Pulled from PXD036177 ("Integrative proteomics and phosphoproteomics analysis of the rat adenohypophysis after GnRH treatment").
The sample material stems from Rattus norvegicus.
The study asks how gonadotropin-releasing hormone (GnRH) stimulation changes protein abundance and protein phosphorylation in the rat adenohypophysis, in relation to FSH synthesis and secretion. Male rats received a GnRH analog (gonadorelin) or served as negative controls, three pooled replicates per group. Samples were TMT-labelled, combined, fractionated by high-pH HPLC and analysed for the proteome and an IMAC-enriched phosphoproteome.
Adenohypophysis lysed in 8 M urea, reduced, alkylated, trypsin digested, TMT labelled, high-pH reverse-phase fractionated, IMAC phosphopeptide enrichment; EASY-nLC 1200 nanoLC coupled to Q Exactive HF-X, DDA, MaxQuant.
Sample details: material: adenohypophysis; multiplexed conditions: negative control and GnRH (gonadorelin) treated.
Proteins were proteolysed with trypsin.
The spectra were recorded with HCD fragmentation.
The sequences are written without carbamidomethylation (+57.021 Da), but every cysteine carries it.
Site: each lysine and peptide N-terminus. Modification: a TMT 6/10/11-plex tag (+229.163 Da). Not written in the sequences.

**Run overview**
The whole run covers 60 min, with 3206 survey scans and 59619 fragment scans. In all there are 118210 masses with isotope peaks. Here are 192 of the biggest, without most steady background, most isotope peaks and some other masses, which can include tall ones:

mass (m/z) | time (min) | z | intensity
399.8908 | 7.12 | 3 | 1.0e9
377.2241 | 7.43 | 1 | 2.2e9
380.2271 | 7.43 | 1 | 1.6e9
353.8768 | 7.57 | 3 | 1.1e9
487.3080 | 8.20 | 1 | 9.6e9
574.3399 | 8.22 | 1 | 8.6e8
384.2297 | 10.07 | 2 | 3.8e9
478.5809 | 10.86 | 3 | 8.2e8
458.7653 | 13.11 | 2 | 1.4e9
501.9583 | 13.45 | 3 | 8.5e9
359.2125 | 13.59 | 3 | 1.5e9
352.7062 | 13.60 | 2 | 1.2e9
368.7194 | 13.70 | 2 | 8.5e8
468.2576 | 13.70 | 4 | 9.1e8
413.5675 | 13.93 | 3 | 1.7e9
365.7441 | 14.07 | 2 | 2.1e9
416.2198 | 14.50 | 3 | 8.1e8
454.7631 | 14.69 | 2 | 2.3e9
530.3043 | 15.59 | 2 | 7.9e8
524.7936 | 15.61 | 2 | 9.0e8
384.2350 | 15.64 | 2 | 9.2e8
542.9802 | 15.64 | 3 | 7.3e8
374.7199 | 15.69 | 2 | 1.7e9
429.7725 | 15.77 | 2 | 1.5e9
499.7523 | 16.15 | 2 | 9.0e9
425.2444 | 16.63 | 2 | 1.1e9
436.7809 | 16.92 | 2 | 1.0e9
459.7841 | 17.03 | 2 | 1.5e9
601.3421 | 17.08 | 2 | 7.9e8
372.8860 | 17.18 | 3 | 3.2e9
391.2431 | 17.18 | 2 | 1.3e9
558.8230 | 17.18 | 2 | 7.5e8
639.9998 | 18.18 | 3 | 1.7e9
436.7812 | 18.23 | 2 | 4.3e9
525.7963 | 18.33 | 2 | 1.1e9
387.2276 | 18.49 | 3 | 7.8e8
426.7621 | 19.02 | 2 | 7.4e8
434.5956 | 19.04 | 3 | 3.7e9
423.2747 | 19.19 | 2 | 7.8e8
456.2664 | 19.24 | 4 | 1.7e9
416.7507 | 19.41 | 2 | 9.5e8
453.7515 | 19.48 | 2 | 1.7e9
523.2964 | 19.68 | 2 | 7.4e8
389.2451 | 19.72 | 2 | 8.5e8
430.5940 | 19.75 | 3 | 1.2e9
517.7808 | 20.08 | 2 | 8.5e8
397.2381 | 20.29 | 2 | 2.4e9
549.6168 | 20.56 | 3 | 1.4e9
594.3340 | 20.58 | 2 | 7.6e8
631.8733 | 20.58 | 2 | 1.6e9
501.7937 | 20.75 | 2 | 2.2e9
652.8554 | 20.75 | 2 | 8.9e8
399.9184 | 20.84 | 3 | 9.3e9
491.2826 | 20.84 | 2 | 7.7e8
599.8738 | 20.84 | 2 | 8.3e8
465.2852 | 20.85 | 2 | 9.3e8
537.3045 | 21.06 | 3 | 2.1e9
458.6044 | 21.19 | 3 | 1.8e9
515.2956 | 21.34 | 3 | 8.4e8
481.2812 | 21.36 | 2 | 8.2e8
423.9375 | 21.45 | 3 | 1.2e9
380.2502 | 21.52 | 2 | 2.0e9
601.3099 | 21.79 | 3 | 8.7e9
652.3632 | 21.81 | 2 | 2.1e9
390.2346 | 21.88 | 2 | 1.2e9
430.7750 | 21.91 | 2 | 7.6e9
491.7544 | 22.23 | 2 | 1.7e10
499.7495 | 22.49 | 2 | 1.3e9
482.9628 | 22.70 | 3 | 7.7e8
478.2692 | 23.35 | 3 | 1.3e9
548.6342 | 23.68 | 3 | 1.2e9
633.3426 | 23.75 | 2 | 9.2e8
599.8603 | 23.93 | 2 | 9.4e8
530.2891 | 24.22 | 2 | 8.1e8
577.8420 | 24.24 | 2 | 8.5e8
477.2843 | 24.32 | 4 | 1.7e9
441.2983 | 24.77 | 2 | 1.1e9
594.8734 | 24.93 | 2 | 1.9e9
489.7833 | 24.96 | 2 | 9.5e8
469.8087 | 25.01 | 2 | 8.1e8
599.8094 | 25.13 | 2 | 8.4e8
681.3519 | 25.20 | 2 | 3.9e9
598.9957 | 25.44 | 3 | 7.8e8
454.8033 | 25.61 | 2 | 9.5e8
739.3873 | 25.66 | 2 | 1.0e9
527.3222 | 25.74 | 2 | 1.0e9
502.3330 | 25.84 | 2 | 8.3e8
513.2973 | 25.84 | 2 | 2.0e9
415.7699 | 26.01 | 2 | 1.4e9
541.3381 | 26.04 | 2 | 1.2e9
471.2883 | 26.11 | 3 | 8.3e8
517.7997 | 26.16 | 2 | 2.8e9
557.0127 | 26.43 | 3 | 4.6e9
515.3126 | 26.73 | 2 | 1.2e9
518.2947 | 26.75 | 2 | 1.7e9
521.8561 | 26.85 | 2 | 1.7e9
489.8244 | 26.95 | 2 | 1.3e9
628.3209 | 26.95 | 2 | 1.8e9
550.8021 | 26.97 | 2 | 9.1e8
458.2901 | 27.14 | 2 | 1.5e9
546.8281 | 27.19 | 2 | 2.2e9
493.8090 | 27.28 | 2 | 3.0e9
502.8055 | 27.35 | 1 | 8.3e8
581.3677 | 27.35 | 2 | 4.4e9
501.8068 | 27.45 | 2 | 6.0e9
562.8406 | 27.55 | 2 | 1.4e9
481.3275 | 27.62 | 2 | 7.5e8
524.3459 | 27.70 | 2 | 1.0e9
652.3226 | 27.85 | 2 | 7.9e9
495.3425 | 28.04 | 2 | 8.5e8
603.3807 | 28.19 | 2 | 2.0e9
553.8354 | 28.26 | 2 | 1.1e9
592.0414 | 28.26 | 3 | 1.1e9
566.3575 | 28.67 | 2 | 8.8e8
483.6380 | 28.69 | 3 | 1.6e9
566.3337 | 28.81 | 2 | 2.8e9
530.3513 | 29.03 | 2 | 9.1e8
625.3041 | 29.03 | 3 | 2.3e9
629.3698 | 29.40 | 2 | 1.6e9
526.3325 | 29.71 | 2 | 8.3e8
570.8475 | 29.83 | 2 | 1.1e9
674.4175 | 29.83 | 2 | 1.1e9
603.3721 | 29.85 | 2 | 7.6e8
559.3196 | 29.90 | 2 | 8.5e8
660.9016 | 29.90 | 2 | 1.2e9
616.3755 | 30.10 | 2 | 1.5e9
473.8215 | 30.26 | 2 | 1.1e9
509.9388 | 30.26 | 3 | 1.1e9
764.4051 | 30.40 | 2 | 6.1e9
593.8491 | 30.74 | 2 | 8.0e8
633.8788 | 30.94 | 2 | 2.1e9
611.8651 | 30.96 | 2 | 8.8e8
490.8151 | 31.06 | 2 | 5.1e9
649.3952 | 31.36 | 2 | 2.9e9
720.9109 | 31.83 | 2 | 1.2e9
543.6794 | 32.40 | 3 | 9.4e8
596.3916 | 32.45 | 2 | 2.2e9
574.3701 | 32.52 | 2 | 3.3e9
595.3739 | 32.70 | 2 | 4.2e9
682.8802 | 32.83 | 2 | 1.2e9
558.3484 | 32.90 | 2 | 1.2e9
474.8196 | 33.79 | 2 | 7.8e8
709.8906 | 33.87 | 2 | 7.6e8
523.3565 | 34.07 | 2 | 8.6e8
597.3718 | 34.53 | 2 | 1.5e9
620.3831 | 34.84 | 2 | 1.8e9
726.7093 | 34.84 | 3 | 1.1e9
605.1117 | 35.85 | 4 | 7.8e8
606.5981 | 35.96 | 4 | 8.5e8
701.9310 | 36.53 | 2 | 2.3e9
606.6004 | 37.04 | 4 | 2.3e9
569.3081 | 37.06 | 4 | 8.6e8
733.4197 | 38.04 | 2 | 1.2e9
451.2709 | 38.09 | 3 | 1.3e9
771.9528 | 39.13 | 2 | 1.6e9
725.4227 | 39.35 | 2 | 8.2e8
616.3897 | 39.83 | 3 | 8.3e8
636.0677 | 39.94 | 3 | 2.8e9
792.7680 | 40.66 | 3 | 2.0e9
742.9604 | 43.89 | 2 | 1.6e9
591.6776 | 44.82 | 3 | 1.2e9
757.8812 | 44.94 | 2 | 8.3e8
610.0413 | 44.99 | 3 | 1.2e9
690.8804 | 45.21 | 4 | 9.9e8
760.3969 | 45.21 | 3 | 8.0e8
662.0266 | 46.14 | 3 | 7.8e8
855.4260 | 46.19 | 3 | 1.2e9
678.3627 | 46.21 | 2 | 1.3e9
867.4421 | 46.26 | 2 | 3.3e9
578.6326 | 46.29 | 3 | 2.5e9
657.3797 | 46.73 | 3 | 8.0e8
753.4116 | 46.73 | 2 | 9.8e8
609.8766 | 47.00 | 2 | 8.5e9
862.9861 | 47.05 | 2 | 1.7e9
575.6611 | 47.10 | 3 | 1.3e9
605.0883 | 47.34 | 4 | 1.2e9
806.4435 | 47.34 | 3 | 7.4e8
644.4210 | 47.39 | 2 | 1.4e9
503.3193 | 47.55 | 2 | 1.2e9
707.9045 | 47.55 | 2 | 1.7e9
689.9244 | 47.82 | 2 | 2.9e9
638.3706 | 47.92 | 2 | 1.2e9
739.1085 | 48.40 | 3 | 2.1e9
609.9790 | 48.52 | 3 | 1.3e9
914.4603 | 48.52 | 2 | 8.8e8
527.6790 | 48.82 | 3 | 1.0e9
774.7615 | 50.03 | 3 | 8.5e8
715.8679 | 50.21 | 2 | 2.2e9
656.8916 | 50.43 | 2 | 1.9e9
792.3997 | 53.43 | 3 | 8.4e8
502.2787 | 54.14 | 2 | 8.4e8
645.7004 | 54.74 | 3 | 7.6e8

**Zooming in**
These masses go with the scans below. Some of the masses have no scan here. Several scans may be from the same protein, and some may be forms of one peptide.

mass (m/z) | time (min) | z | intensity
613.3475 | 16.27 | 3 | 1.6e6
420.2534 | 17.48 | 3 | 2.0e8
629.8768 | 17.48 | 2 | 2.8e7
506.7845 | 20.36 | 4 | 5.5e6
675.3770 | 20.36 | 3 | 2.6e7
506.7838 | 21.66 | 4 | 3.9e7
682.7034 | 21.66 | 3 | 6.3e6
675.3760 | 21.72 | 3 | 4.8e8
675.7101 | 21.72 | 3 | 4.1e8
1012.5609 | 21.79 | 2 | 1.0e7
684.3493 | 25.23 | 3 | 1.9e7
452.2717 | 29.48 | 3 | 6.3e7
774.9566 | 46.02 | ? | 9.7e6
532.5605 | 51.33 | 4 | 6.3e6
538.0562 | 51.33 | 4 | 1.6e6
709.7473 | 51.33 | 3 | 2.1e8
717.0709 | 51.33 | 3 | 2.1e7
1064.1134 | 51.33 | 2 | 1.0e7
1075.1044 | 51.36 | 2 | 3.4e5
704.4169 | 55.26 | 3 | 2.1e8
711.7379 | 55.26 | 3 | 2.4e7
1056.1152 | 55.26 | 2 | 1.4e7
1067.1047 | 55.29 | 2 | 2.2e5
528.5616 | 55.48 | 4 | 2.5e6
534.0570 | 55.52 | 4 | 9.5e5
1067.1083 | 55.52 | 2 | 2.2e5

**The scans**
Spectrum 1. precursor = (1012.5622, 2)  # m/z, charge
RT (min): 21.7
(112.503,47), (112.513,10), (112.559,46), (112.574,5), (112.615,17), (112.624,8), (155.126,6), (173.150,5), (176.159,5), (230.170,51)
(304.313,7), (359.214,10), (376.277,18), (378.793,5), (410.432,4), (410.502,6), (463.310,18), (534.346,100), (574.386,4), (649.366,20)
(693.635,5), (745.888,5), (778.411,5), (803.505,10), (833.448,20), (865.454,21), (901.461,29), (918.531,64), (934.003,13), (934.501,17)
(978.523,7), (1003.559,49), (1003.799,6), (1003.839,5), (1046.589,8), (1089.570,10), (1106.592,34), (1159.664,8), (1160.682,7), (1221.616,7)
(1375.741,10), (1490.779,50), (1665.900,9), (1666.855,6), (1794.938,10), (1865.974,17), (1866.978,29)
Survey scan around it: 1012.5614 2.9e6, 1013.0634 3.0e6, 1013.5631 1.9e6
Shortlist: {"ESKDQLSEDASK": 0.99}
Ions assigned: 230.17 intact tag | 359.21 b1 | 376.28 y1 | 463.31 y2 | 534.35 y3 | 649.37 y4 | 745.89 b9 2+ | 778.41 y5 | 803.51 b3 | 833.45 y11 2+ | 865.45 y6 | 918.53 b4 | 978.52 y7 | 1003.56 prec-H2O 2+ | 1046.59 b5 | 1089.57 y8-NH3 | 1106.59 y8 | 1159.66 b6 | 1221.62 y9 | 1375.74 b8 | 1490.78 b9 | 1665.90 y11

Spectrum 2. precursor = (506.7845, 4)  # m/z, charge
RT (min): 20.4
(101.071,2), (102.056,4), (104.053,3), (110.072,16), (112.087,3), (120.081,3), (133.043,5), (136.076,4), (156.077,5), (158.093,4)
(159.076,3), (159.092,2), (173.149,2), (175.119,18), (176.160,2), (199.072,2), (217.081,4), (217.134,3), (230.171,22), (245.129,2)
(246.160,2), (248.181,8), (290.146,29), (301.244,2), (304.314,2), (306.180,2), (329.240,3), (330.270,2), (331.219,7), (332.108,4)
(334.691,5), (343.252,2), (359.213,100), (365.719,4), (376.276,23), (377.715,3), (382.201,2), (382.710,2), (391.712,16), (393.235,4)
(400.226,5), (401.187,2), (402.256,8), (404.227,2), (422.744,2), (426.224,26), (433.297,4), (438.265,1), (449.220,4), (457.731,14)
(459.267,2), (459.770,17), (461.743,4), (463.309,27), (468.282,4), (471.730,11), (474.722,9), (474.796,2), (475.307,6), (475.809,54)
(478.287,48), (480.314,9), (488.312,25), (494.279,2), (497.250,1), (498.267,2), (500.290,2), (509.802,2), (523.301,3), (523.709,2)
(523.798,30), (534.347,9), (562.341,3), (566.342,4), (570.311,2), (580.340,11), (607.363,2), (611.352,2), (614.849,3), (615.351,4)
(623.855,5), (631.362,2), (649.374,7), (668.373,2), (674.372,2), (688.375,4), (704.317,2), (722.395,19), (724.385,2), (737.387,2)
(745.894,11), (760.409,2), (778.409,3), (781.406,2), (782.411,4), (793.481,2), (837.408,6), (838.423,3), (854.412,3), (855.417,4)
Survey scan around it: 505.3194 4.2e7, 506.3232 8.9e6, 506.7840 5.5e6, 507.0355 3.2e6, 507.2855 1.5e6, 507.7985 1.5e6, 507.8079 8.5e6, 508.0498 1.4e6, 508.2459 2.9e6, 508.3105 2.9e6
The same neutral mass as scan 1, in a different charge state. The peaks in common include that scan's b1, b9 2+, y1, y2, y3, y4 and y5.
Shortlist: {"ESKDQLSEDASK": 0.99}
Ions assigned: 101.07 immonium Q | 102.06 immonium E | 230.17 intact tag | 331.22 a1 | 332.11 internal SED | 359.21 b1 | 376.28 y1 | 402.26 b3 2+ | 459.77 b4 2+ | 463.31 y2 | 523.80 b5 2+ | 534.35 y3 | 580.34 b6 2+ | 614.85 b7-H2O 2+ | 615.35 b7-NH3 2+ | 623.86 b7 2+ | 631.36 y4-H2O | 649.37 y4 | 688.38 b8 2+ | 737.39 b9-NH3 2+ | 745.89 b9 2+ | 760.41 y5-H2O | 778.41 y5 | 781.41 b10 2+

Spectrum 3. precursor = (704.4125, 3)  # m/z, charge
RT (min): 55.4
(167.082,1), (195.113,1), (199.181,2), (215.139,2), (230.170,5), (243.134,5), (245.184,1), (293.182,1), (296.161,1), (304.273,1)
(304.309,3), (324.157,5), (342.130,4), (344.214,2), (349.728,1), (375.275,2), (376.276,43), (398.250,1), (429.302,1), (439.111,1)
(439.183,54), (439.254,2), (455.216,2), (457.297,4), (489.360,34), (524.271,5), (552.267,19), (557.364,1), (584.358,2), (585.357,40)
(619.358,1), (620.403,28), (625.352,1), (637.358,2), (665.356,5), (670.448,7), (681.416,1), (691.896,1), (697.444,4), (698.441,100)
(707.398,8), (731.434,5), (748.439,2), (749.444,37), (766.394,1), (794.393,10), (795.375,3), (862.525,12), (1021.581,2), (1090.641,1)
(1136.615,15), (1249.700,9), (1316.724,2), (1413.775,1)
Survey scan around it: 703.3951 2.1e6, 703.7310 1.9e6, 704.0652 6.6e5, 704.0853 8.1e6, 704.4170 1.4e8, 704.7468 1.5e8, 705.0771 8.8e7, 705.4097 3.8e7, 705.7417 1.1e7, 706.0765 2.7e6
Shortlist: {"NLQIPPEDLIEMLK": 0.99}
Ions assigned: 195.11 internal PP | 215.14 internal IE-CO | 230.17 intact tag | 243.13 internal IE | 245.18 y2 2+ | 324.16 internal PPE | 342.13 internal PED | 344.21 b1 | 376.28 y1 | 429.30 a2 | 439.18 internal PPED | 455.22 internal PEDL | 457.30 b2 | 489.36 y2 | 552.27 internal PPEDL | 557.36 a3 | 585.36 b3 | 620.40 y3 | 665.36 internal PPEDLI | 670.45 a4 | 681.42 b4-NH3 | 698.44 b4 | 707.40 y10 2+ | 731.43 y4-H2O | 749.44 y4 | 862.53 y5 | 1021.58 b7 | 1090.64 y7 | 1136.62 b8 | 1249.70 b9 | 1316.72 y9 | 1413.78 y10

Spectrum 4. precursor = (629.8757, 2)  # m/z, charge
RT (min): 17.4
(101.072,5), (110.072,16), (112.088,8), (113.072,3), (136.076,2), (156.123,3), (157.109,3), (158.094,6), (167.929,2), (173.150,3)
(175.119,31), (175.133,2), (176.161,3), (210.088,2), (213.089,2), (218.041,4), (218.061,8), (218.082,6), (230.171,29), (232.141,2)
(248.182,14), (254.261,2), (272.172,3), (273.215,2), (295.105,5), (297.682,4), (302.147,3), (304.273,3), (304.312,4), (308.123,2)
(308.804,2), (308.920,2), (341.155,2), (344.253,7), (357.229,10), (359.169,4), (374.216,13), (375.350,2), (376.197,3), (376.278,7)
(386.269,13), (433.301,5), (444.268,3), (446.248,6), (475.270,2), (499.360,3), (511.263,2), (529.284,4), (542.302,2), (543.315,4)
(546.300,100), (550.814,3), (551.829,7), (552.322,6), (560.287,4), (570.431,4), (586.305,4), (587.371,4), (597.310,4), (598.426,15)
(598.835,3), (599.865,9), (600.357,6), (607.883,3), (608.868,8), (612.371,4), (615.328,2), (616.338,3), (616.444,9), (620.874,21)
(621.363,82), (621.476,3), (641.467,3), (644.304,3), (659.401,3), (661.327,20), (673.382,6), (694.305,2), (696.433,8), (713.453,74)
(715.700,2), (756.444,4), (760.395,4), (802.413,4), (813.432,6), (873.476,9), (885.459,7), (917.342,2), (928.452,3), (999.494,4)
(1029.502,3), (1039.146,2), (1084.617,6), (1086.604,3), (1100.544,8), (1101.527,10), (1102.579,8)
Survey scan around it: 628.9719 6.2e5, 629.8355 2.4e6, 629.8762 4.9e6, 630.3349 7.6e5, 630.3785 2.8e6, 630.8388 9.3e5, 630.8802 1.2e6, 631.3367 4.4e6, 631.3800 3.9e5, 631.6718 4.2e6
Shortlist: {"RLVN[Deamidated]AVGSGR": 0.99}
Ions assigned: 112.09 immonium R-NH3 | 157.11 y1-H2O | 158.09 y1-NH3 | 175.12 y1 | 230.17 intact tag | 232.14 y2 | 302.15 y3-NH3 | 359.17 y4-NH3 | 376.20 y4 | 386.27 b1 | 475.27 y5 | 499.36 b2 | 546.30 y6 | 570.43 a3 | 598.43 b3 | 620.87 prec-H2O 2+ | 621.36 prec-NH3 2+ | 644.30 y7-NH3 | 661.33 y7 | 696.43 b4-NH3 | 713.45 b4 | 760.40 y8 | 873.48 y9 | 1084.62 b9

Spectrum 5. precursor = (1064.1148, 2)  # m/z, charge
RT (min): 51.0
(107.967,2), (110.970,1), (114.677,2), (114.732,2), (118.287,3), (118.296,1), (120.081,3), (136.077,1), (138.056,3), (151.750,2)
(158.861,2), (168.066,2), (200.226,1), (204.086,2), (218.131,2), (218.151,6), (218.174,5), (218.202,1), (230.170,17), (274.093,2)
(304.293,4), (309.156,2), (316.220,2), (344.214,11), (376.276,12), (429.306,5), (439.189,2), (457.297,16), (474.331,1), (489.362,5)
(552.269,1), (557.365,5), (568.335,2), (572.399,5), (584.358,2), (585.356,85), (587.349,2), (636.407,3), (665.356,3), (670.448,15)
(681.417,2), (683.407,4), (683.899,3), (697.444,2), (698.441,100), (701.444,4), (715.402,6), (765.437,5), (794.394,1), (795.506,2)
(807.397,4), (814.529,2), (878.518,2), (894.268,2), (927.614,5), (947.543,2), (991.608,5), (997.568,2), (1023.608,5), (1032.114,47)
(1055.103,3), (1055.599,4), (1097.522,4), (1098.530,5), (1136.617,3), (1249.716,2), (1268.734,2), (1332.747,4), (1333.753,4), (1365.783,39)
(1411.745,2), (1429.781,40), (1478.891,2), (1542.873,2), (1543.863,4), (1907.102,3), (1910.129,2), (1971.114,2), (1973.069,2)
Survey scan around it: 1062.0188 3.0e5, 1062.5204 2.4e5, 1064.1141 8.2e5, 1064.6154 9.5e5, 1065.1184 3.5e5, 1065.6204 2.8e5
Compared with scan 3, the neutral mass is about 16.00 Da heavier. Shared peaks include scan 3's b1, b2, b3, b4, b8, b9, y1 and y2. Shifted by that mass: scan 3's y3 to 636.41, y4 to 765.44, y5 to 878.52, y9 to 1332.75, y10 to 1429.78.
Shortlist: {"NLQIPPEDLIEM[Oxidation]LK": 0.99}
Ions assigned: 230.17 intact tag | 316.22 a1 | 344.21 b1 | 376.28 y1 | 429.31 a2 | 457.30 b2 | 489.36 y2 | 552.27 internal PPEDL | 557.37 a3 | 568.34 b3-NH3 | 572.40 y3-CH4SO | 585.36 b3 | 636.41 y3 | 665.36 internal PPEDLI | 670.45 a4 | 681.42 b4-NH3 | 698.44 b4 | 701.44 y4-CH4SO | 715.40 y10 2+ | 765.44 y4 | 795.51 b5 | 814.53 y5-CH4SO | 878.52 y5 | 927.61 y6-CH4SO | 991.61 y6 | 1032.11 prec-CH4SO 2+ | 1055.10 prec-H2O 2+ | 1055.60 prec-NH3 2+ | 1136.62 b8 | 1249.72 b9 | 1268.73 y9-CH4SO | 1332.75 y9 | 1333.75 y9 13C | 1365.78 y10-CH4SO | 1429.78 y10 | 1542.87 y11 | 1543.86 y11 13C

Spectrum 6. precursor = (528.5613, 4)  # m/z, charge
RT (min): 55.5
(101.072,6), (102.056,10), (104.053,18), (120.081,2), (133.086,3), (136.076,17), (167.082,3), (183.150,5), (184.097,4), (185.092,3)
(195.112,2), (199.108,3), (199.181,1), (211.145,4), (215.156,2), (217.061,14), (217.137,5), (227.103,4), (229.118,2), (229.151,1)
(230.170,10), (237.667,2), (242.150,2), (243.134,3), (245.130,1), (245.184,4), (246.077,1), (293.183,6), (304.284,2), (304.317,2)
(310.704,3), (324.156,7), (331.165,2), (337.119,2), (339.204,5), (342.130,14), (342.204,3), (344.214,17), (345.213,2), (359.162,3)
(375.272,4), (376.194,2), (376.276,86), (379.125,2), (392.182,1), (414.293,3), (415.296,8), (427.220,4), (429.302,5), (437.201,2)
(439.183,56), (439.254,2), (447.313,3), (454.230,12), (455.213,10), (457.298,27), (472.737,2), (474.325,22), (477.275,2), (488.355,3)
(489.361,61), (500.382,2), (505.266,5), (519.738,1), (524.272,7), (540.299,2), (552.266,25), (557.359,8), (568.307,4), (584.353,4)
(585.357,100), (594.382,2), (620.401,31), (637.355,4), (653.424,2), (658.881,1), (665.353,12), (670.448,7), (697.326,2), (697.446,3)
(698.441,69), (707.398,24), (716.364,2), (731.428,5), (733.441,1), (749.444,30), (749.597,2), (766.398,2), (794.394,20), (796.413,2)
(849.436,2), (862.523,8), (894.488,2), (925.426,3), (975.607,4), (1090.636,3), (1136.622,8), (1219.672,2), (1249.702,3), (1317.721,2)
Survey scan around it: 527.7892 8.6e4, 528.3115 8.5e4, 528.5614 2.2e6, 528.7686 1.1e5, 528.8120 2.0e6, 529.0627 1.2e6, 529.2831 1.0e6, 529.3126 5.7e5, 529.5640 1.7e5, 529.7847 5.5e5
The same neutral mass as scan 3, at another charge and at about the same time. The peaks in common include that scan's y1, y2, y2 2+, y3, y4, y5, y7 and y10 2+.
Shortlist: {"NLQIPPEDLIEMLK": 0.99}
Ions assigned: 101.07 immonium Q | 102.06 immonium E | 104.05 immonium M | 183.15 internal IP-CO | 195.11 internal PP | 199.11 internal PE-CO | 211.15 internal IP | 217.14 internal ML-CO | 227.10 internal PE | 229.12 internal DL | 230.17 intact tag | 242.15 internal LQ | 243.13 internal IE | 245.13 internal ML | 245.18 y2 2+ | 310.70 y3 2+ | 324.16 internal PPE | 339.20 internal QIP | 342.13 internal PED | 342.20 internal DLI | 344.21 b1 | 376.28 y1 | 429.30 a2 | 439.18 internal PPED | 455.21 internal PEDL | 457.30 b2 | 489.36 y2 | 552.27 internal PPEDL | 557.36 a3 | 585.36 b3 | 620.40 y3 | 665.35 internal PPEDLI | 670.45 a4 | 698.44 b4 | 707.40 y10 2+ | 731.43 y4-H2O | 749.44 y4 | 862.52 y5 | 975.61 y6 | 1090.64 y7 | 1136.62 b8 | 1219.67 y8 | 1249.70 b9

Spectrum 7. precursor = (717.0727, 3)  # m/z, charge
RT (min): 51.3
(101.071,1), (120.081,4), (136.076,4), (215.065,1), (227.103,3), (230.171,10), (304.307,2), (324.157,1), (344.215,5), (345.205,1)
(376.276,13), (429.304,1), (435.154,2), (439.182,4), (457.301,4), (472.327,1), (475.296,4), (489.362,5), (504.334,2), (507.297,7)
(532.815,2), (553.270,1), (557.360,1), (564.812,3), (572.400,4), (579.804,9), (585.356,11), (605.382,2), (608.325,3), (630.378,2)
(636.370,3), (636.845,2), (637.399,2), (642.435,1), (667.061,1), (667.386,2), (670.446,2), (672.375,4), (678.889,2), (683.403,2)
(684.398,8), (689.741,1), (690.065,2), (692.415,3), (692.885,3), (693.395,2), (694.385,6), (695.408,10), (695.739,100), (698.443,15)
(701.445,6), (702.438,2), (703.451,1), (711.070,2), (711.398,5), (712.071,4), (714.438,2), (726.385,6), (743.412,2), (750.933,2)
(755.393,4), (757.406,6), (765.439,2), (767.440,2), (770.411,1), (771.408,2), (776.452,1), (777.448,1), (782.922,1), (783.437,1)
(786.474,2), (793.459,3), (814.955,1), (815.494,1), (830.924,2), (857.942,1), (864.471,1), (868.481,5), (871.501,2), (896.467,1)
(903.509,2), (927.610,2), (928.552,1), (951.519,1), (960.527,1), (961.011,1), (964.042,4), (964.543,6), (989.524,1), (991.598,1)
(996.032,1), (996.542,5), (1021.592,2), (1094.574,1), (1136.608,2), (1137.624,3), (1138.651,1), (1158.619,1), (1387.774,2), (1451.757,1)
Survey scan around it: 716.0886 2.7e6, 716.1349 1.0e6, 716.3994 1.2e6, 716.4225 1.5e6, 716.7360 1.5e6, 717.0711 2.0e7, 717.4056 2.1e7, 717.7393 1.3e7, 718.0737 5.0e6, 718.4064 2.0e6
Compared with scan 5, this peptide measures about 21.98 Da heavier. The peaks in common include scan 5's b1, b2, b3, b4, y1, y2, y4 and y6. Moved by the same mass, divided by the ion's charge: scan 5's y10 to 1451.76, y10 2+ to 726.39.
Shortlist: {"NLQIPPEDLIEM[Oxidation]LK, carrying a sodium ion in place of a proton (+21.982 Da) at an undetermined site": 0.90}
Ions assigned: 101.07 immonium Q | 230.17 intact tag | 324.16 internal PPE | 344.22 b1 | 376.28 y1 | 429.30 a2 | 457.30 b2 | 472.33 y2-NH3 | 489.36 y2 | 532.82 y7-CH4SO 2+ | 557.36 a3 | 564.81 y7 2+ | 572.40 y3-CH4SO | 585.36 b3 | 670.45 a4 | 694.39 y10-CH4SO 2+ | 695.74 prec-CH4SO 3+ | 698.44 b4 | 701.45 y4-CH4SO | 711.07 prec-H2O 3+ | 711.40 prec-NH3 3+ | 726.39 y10 2+ | 750.93 y11-CH4SO 2+ | 765.44 y4 | 782.92 y11 2+ | 871.50 y13-CH4SO 2+ | 903.51 y13 2+ | 927.61 y6-CH4SO | 991.60 y6 | 1021.59 b7 | 1387.77 y10-CH4SO | 1451.76 y10

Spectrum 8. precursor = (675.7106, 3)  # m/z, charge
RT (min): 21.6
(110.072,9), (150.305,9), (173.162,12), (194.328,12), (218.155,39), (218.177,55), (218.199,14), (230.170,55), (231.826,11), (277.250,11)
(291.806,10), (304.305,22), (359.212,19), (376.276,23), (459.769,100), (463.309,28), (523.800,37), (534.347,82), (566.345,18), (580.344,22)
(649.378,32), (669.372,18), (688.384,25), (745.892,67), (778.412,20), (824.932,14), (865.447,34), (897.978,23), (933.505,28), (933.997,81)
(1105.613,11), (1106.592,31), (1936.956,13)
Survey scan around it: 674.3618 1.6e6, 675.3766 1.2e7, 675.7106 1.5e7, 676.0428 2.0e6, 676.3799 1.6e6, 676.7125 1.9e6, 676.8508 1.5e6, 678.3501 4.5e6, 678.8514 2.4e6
Shortlist: {"ESKDQLSEDASK picked at isotope +1": 0.99}
Ions assigned: 230.17 intact tag | 359.21 b1 | 376.28 y1 | 459.77 b4 2+ | 463.31 y2 | 523.80 b5 2+ | 534.35 y3 | 580.34 b6 2+ | 649.38 y4 | 669.37 prec-H2O 3+ | 688.38 b8 2+ | 745.89 b9 2+ | 778.41 y5 | 824.93 b11 2+ | 865.45 y6 | 1106.59 y8

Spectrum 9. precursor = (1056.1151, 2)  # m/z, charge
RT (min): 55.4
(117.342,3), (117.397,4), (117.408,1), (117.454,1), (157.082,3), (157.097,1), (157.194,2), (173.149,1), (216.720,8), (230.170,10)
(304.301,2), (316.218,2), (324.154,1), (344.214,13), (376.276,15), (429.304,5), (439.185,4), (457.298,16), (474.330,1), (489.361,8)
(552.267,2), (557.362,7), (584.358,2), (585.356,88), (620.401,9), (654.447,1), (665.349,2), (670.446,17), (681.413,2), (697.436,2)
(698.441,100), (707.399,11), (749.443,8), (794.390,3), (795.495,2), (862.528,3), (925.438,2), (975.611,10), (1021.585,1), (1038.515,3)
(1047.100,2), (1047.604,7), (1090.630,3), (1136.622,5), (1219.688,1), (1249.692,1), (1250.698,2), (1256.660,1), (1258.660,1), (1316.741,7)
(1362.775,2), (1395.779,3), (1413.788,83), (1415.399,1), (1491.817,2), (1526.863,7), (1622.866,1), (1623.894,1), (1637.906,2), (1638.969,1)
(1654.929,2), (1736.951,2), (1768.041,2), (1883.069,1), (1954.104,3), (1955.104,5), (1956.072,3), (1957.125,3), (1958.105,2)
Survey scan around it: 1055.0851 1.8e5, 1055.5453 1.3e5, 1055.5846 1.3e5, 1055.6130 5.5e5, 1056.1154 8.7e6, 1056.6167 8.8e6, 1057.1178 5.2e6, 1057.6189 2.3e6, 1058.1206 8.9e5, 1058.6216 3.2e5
The same neutral mass as scan 3, in a different charge state and at about the same time. The peaks in common include scan 3's y2, y3, y4, y5, y7, y9, y10 and y10 2+.
Shortlist: {"NLQIPPEDLIEMLK": 0.99}
Ions assigned: 230.17 intact tag | 316.22 a1 | 324.15 internal PPE | 344.21 b1 | 376.28 y1 | 429.30 a2 | 439.19 internal PPED | 457.30 b2 | 489.36 y2 | 552.27 internal PPEDL | 557.36 a3 | 585.36 b3 | 620.40 y3 | 665.35 internal PPEDLI | 670.45 a4 | 681.41 b4-NH3 | 698.44 b4 | 707.40 y10 2+ | 749.44 y4 | 795.50 b5 | 862.53 y5 | 975.61 y6 | 1021.59 b7 | 1047.10 prec-H2O 2+ | 1047.60 prec-NH3 2+ | 1090.63 y7 | 1136.62 b8 | 1219.69 y8 | 1249.69 b9 | 1250.70 b9 13C | 1316.74 y9 | 1362.78 b10 | 1395.78 y10-H2O | 1413.79 y10 | 1491.82 b11 | 1526.86 y11 | 1622.87 b12 | 1637.91 y12-NH3 | 1654.93 y12

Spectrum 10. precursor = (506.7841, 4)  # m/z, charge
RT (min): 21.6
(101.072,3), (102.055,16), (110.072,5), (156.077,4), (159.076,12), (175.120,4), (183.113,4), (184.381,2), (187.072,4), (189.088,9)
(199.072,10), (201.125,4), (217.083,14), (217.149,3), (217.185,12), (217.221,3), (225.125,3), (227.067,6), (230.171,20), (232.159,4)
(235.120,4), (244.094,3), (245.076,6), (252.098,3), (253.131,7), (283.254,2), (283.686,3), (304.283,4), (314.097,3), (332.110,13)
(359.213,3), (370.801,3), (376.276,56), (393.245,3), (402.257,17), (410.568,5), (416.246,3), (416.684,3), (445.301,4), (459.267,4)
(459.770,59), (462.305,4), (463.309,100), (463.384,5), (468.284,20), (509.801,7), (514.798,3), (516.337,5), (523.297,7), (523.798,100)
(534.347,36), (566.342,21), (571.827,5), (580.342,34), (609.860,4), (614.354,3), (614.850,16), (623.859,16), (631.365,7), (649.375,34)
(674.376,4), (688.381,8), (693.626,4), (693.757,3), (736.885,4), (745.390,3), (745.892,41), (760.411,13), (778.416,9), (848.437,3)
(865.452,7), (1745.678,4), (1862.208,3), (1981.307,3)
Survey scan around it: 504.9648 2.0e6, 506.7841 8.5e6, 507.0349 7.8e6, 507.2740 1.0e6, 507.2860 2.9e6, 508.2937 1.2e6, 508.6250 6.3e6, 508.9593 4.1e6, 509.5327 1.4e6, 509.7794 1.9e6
The same precursor as scan 2. Recurring here: that scan's b7 2+, b8 2+, b9 2+, y1, y2, y3, y4 and y5.
Shortlist: {"ESKDQLSEDASK": 0.99}
Ions assigned: 101.07 immonium Q | 102.06 immonium E | 159.08 internal AS | 183.11 internal LS-H2O | 187.07 internal DA | 189.09 internal SE-CO | 199.07 internal SE-H2O | 201.13 internal LS | 217.08 internal SE | 227.07 internal ED-H2O | 230.17 intact tag | 232.16 y2 2+ | 244.09 internal DQ | 245.08 internal ED | 314.10 internal SED-H2O | 332.11 internal SED | 359.21 b1 | 376.28 y1 | 402.26 b3 2+ | 445.30 y2-H2O | 459.77 b4 2+ | 463.31 y2 | 514.80 b5-H2O 2+ | 516.34 y3-H2O | 523.80 b5 2+ | 534.35 y3 | 571.83 b6-NH3 2+ | 580.34 b6 2+ | 614.85 b7-H2O 2+ | 623.86 b7 2+ | 631.37 y4-H2O | 649.38 y4 | 688.38 b8 2+ | 736.89 b9-H2O 2+ | 745.89 b9 2+ | 760.41 y5-H2O | 778.42 y5 | 865.45 y6

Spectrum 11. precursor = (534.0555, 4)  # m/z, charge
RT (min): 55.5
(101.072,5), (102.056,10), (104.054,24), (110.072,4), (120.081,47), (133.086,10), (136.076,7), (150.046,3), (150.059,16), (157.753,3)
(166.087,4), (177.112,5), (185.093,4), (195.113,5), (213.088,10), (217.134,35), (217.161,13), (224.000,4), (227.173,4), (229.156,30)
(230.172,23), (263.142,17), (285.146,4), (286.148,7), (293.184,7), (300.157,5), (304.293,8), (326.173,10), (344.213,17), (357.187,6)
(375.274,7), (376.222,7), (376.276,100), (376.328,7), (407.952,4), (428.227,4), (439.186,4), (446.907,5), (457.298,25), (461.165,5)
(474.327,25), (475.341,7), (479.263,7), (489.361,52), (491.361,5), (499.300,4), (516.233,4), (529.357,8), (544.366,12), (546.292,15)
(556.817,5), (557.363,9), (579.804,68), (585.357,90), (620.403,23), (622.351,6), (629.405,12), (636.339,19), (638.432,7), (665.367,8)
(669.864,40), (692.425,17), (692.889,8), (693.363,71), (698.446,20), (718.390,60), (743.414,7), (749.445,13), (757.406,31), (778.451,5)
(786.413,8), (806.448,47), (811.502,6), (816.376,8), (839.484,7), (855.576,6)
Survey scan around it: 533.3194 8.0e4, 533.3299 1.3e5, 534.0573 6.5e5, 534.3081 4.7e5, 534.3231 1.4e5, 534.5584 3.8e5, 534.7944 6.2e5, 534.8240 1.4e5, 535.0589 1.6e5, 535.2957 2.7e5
Compared with scan 7, the neutral mass is about 16.00 Da lighter. Shared peaks include that scan's b1, b2, b3, b4, y1 and y2. Shifted by that mass, divided by the ion's charge: scan 7's y4 to 749.45, y7 2+ to 556.82, y10 2+ to 718.39.
Shortlist: {"NLQIPPEDLIEMLK with a sodium ion in place of a proton (+21.982 Da) (unlocalised)": 0.90}
Ions assigned: 101.07 immonium Q | 102.06 immonium E | 104.05 immonium M | 230.17 intact tag | 344.21 b1 | 376.28 y1 | 457.30 b2 | 461.17 internal PPED[Cation:Na] | 489.36 y2 | 556.82 y7 2+ | 557.36 a3 | 585.36 b3 | 620.40 y3 | 669.86 y9 2+ | 698.45 b4 | 718.39 y10 2+ | 749.45 y4

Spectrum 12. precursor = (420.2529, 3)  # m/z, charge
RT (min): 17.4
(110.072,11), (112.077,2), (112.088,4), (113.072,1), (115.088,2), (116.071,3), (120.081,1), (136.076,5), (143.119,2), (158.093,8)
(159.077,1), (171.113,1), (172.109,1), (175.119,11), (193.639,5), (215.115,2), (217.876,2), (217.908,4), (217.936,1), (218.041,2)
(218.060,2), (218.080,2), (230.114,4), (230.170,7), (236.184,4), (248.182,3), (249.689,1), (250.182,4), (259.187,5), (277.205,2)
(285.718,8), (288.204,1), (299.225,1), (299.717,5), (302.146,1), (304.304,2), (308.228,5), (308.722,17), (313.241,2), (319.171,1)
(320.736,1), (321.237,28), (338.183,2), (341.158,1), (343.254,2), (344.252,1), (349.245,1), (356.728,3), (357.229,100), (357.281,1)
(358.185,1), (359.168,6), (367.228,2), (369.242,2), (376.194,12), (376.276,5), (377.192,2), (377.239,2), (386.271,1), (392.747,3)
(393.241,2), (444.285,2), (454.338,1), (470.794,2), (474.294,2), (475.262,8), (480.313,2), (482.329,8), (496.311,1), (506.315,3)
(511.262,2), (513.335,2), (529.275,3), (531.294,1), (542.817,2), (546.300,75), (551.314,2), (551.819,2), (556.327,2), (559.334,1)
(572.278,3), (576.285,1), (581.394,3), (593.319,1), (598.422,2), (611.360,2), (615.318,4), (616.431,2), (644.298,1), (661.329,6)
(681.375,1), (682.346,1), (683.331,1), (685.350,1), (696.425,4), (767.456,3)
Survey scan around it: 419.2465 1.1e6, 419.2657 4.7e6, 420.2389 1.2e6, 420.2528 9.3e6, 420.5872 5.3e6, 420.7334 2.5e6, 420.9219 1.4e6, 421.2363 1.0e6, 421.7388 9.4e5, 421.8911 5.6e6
Same neutral mass as scan 4, at another charge and at about the same time. The peaks in common include scan 4's b1, b3, y1, y4, y5, y6 and y7.
Shortlist: {"RLVN[Deamidated]AVGSGR": 0.99}
Ions assigned: 112.09 immonium R-NH3 | 143.12 internal AV-CO | 158.09 y1-NH3 | 171.11 internal AV | 175.12 y1 | 193.64 b1 2+ | 215.12 y2-NH3 | 230.17 intact tag | 250.18 b2 2+ | 299.72 b3 2+ | 302.15 y3-NH3 | 319.17 y3 | 357.23 b4 2+ | 358.19 y4-H2O | 359.17 y4-NH3 | 376.19 y4 | 386.27 b1 | 392.75 b5 2+ | 470.79 b7 2+ | 475.26 y5 | 482.33 b2-NH3 | 529.28 y6-NH3 | 542.82 b9 2+ | 546.30 y6 | 581.39 b3-NH3 | 598.42 b3 | 644.30 y7-NH3 | 661.33 y7 | 696.43 b4-NH3 | 767.46 b5-NH3

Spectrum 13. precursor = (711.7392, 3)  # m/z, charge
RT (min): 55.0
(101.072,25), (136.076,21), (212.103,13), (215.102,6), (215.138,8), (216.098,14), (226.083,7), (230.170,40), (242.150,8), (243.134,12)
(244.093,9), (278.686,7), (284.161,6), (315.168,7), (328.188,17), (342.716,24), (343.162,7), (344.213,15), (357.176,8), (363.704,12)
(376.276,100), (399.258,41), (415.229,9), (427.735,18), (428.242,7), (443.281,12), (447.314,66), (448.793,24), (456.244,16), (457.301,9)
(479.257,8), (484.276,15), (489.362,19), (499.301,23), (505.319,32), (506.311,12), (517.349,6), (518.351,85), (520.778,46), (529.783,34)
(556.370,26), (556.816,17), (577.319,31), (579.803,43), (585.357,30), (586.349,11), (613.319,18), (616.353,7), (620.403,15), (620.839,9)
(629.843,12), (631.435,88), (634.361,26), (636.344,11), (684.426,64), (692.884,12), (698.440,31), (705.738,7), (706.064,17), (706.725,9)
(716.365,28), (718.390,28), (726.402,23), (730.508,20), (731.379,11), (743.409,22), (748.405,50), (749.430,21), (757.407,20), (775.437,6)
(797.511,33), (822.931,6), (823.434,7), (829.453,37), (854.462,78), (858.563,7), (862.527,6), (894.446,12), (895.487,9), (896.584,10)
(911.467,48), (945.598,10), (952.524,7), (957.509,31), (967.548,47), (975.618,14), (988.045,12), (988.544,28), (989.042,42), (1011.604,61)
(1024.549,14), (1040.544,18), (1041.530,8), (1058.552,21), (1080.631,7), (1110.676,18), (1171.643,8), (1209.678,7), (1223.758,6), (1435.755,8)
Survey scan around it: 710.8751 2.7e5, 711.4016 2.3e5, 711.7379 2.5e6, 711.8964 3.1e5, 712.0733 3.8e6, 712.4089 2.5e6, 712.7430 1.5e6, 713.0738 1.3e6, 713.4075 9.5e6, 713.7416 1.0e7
The same neutral mass as scan 11, in a different charge state. Shared peaks include that scan's b2, b3, b4, y1, y2, y3, y7 2+ and y10 2+.
Shortlist: {"NLQIPPEDLIEMLK with a sodium ion in place of a proton (+21.982 Da); the site is not settled": 0.90}
Ions assigned: 101.07 immonium Q | 230.17 intact tag | 344.21 b1 | 376.28 y1 | 457.30 b2 | 489.36 y2 | 556.82 y7 2+ | 585.36 b3 | 620.40 y3 | 698.44 b4 | 705.74 prec-H2O 3+ | 706.06 prec-NH3 3+ | 718.39 y10 2+ | 862.53 y5 | 975.62 y6 | 1435.76 y10

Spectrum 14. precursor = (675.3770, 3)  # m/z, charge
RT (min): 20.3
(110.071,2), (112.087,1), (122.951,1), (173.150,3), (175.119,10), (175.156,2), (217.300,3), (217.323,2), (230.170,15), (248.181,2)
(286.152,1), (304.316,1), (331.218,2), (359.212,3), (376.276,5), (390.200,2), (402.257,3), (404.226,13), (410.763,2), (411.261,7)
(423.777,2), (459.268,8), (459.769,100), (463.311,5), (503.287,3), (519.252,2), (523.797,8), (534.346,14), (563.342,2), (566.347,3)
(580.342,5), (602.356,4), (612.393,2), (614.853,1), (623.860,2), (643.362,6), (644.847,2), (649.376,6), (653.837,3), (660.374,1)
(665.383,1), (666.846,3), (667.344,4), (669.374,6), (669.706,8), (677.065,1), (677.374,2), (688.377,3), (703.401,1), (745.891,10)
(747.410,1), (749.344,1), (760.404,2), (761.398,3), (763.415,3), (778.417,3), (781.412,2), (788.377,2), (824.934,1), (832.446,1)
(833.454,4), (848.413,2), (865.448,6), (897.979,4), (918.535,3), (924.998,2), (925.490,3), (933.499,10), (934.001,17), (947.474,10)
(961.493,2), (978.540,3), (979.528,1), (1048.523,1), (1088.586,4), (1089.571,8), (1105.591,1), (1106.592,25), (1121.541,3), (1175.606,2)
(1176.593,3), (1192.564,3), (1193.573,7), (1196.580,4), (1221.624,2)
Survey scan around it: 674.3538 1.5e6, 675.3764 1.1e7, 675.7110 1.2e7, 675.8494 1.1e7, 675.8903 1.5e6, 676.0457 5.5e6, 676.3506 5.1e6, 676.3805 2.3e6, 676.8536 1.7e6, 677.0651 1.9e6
The same neutral mass as scan 2, in a different charge state and at about the same time. Recurring here: scan 2's b8 2+, b9 2+, b10 2+, y1, y2, y3, y4 and y5.
Shortlist: {"ESKDQLSEDASK": 0.99}
Ions assigned: 230.17 intact tag | 331.22 a1 | 359.21 b1 | 376.28 y1 | 402.26 b3 2+ | 459.77 b4 2+ | 463.31 y2 | 523.80 b5 2+ | 534.35 y3 | 580.34 b6 2+ | 614.85 b7-H2O 2+ | 623.86 b7 2+ | 649.38 y4 | 669.37 prec-H2O 3+ | 669.71 prec-NH3 3+ | 688.38 b8 2+ | 745.89 b9 2+ | 760.40 y5-H2O | 761.40 y5-NH3 | 778.42 y5 | 781.41 b10 2+ | 824.93 b11 2+ | 833.45 y11 2+ | 848.41 y6-NH3 | 865.45 y6 | 918.54 b4 | 961.49 y7-NH3 | 978.54 y7 | 1088.59 y8-H2O | 1089.57 y8-NH3 | 1106.59 y8 | 1221.62 y9
Likely interfering peptide: CLVTEDTQR (2+), giving 175.12 y1 | 404.23 y3 | 503.29 b2 | 519.25 y4 | 602.36 b3 | 703.40 b4 | 749.34 y6 | 832.45 b5 | 947.47 b6 | 1048.52 b7

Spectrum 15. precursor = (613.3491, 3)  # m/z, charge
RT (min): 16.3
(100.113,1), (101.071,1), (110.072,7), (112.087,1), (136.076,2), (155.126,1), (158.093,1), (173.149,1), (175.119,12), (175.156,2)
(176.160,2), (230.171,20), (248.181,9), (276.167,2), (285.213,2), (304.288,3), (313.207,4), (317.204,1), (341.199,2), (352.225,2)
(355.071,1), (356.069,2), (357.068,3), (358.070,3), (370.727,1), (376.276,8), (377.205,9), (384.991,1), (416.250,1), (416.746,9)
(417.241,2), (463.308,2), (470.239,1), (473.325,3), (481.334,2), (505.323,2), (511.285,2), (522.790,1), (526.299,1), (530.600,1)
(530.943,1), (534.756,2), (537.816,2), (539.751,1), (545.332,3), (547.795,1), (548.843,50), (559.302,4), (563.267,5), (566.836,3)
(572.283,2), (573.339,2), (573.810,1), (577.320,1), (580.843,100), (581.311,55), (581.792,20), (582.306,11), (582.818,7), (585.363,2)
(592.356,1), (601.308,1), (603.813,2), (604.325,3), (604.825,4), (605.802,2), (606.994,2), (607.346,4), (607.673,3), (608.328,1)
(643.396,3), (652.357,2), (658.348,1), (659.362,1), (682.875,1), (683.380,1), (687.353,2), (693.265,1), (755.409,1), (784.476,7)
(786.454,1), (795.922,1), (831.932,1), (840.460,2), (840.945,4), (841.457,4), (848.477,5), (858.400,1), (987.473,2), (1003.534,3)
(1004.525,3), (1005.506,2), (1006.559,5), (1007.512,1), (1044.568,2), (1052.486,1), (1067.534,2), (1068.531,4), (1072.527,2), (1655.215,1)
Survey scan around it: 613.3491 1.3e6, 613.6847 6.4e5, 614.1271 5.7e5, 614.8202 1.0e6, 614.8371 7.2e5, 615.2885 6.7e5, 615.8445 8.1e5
Shortlist: {"SGHLGLPDEGNRK": 0.90}
Ions assigned: 110.07 immonium H | 112.09 immonium R-NH3 | 230.17 intact tag | 317.20 b1 | 341.20 b5 2+ | 352.23 y4 2+ | 376.28 y1 | 416.75 y5 2+ | 511.29 b3 | 522.79 y7 2+ | 559.30 b9-H2O 2+ | 607.35 prec-H2O 3+ | 607.67 prec-NH3 3+ | 1006.56 b8 | 1044.57 y7

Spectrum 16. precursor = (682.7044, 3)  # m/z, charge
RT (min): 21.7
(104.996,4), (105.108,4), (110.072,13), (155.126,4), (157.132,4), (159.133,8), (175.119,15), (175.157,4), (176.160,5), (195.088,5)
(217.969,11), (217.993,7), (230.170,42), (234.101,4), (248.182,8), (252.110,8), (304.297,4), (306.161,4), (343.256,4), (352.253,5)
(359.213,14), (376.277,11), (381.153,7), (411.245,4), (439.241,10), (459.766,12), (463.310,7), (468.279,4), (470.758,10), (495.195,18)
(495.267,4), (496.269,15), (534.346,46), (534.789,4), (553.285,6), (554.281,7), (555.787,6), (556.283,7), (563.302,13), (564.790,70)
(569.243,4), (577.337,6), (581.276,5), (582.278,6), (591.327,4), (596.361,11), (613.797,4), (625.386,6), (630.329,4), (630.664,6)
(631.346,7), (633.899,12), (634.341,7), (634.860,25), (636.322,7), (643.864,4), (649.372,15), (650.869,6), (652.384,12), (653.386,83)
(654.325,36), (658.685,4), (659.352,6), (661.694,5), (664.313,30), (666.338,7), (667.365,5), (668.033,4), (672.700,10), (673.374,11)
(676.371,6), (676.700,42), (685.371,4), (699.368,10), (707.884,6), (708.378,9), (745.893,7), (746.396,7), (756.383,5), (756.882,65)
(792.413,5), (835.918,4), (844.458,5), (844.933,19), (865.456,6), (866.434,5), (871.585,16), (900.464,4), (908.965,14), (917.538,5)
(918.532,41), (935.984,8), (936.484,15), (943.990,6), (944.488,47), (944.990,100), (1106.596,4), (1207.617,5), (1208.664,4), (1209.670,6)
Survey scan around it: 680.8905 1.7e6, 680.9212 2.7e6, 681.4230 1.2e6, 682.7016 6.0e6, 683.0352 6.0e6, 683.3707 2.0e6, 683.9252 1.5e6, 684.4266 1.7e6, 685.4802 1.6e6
Against scan 1, the neutral mass is about 21.98 Da heavier. The peaks in common include scan 1's b1, y1, y2, y3, y4, y6 and y8. Moved by the same mass, divided by the ion's charge: that scan's b9 2+ to 756.88, y11 2+ to 844.46.
Shortlist: {"ESKDQLSEDASK plus a sodium ion in place of a proton (+21.982 Da), site not determined": 0.90}
Ions assigned: 230.17 intact tag | 359.21 b1 | 376.28 y1 | 463.31 y2 | 470.76 b4 2+ | 534.35 y3 | 534.79 b5 2+ | 563.30 y11 3+ | 591.33 b6 2+ | 613.80 y9-NH3 2+ | 649.37 y4 | 676.70 prec-H2O 3+ | 699.37 b8 2+ | 756.88 b9 2+ | 792.41 b10 2+ | 835.92 b11 2+ | 844.46 y11 2+ | 865.46 y6 | 1106.60 y8

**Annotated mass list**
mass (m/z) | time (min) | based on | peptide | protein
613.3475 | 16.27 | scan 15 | SGHLGLPDEGNRK | Scg2
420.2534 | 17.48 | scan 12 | RLVN[Deamidated]AVGSGR | Scg2
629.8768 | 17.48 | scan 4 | RLVN[Deamidated]AVGSGR | Scg2
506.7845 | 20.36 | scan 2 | ESKDQLSEDASK | Scg2
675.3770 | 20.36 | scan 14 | ESKDQLSEDASK | Scg2
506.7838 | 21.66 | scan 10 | ESKDQLSEDASK | Scg2
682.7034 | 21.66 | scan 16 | ESKDQLSEDASK and a sodium ion in place of a proton (+21.982 Da), position not fixed by the fragments | Scg2
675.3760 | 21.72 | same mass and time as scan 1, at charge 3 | ESKDQLSEDASK | Scg2
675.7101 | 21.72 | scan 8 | ESKDQLSEDASK picked at isotope +1 | Scg2
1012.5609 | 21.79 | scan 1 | ESKDQLSEDASK | Scg2
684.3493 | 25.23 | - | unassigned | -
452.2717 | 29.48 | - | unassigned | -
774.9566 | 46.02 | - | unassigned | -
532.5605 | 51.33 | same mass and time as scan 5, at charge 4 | NLQIPPEDLIEM[Oxidation]LK | Scg2
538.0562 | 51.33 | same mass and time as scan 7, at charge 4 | NLQIPPEDLIEM[Oxidation]LK with a sodium ion in place of a proton (+21.982 Da); the site is not settled | Scg2
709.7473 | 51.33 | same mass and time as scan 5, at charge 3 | NLQIPPEDLIEM[Oxidation]LK | Scg2
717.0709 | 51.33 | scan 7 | NLQIPPEDLIEM[Oxidation]LK + a sodium ion in place of a proton (+21.982 Da) (site open) | Scg2
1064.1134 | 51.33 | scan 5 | NLQIPPEDLIEM[Oxidation]LK | Scg2
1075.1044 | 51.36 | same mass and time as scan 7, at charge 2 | NLQIPPEDLIEM[Oxidation]LK + a sodium ion in place of a proton (+21.982 Da) (site open) | Scg2
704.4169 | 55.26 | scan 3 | NLQIPPEDLIEMLK | Scg2
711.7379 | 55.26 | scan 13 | NLQIPPEDLIEMLK, carrying a sodium ion in place of a proton (+21.982 Da) at an undetermined site | Scg2
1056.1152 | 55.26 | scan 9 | NLQIPPEDLIEMLK | Scg2
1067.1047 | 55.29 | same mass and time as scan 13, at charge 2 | NLQIPPEDLIEMLK plus a sodium ion in place of a proton (+21.982 Da), site not determined | Scg2
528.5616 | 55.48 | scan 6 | NLQIPPEDLIEMLK | Scg2
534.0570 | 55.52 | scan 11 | NLQIPPEDLIEMLK + a sodium ion in place of a proton (+21.982 Da) (site open) | Scg2
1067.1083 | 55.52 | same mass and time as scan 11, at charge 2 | NLQIPPEDLIEMLK + a sodium ion in place of a proton (+21.982 Da) (site open) | Scg2

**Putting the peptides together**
- Scans 1, 2, 3, 4, 5, 6, 7, 8, 9, 10, 11, 12, 13, 14, 15 and 16: 4 peptides of Secretogranin-2 (Scg2, P10362). These scans cover residues 287-311, 318-327 and 359-372 of its 619 residues.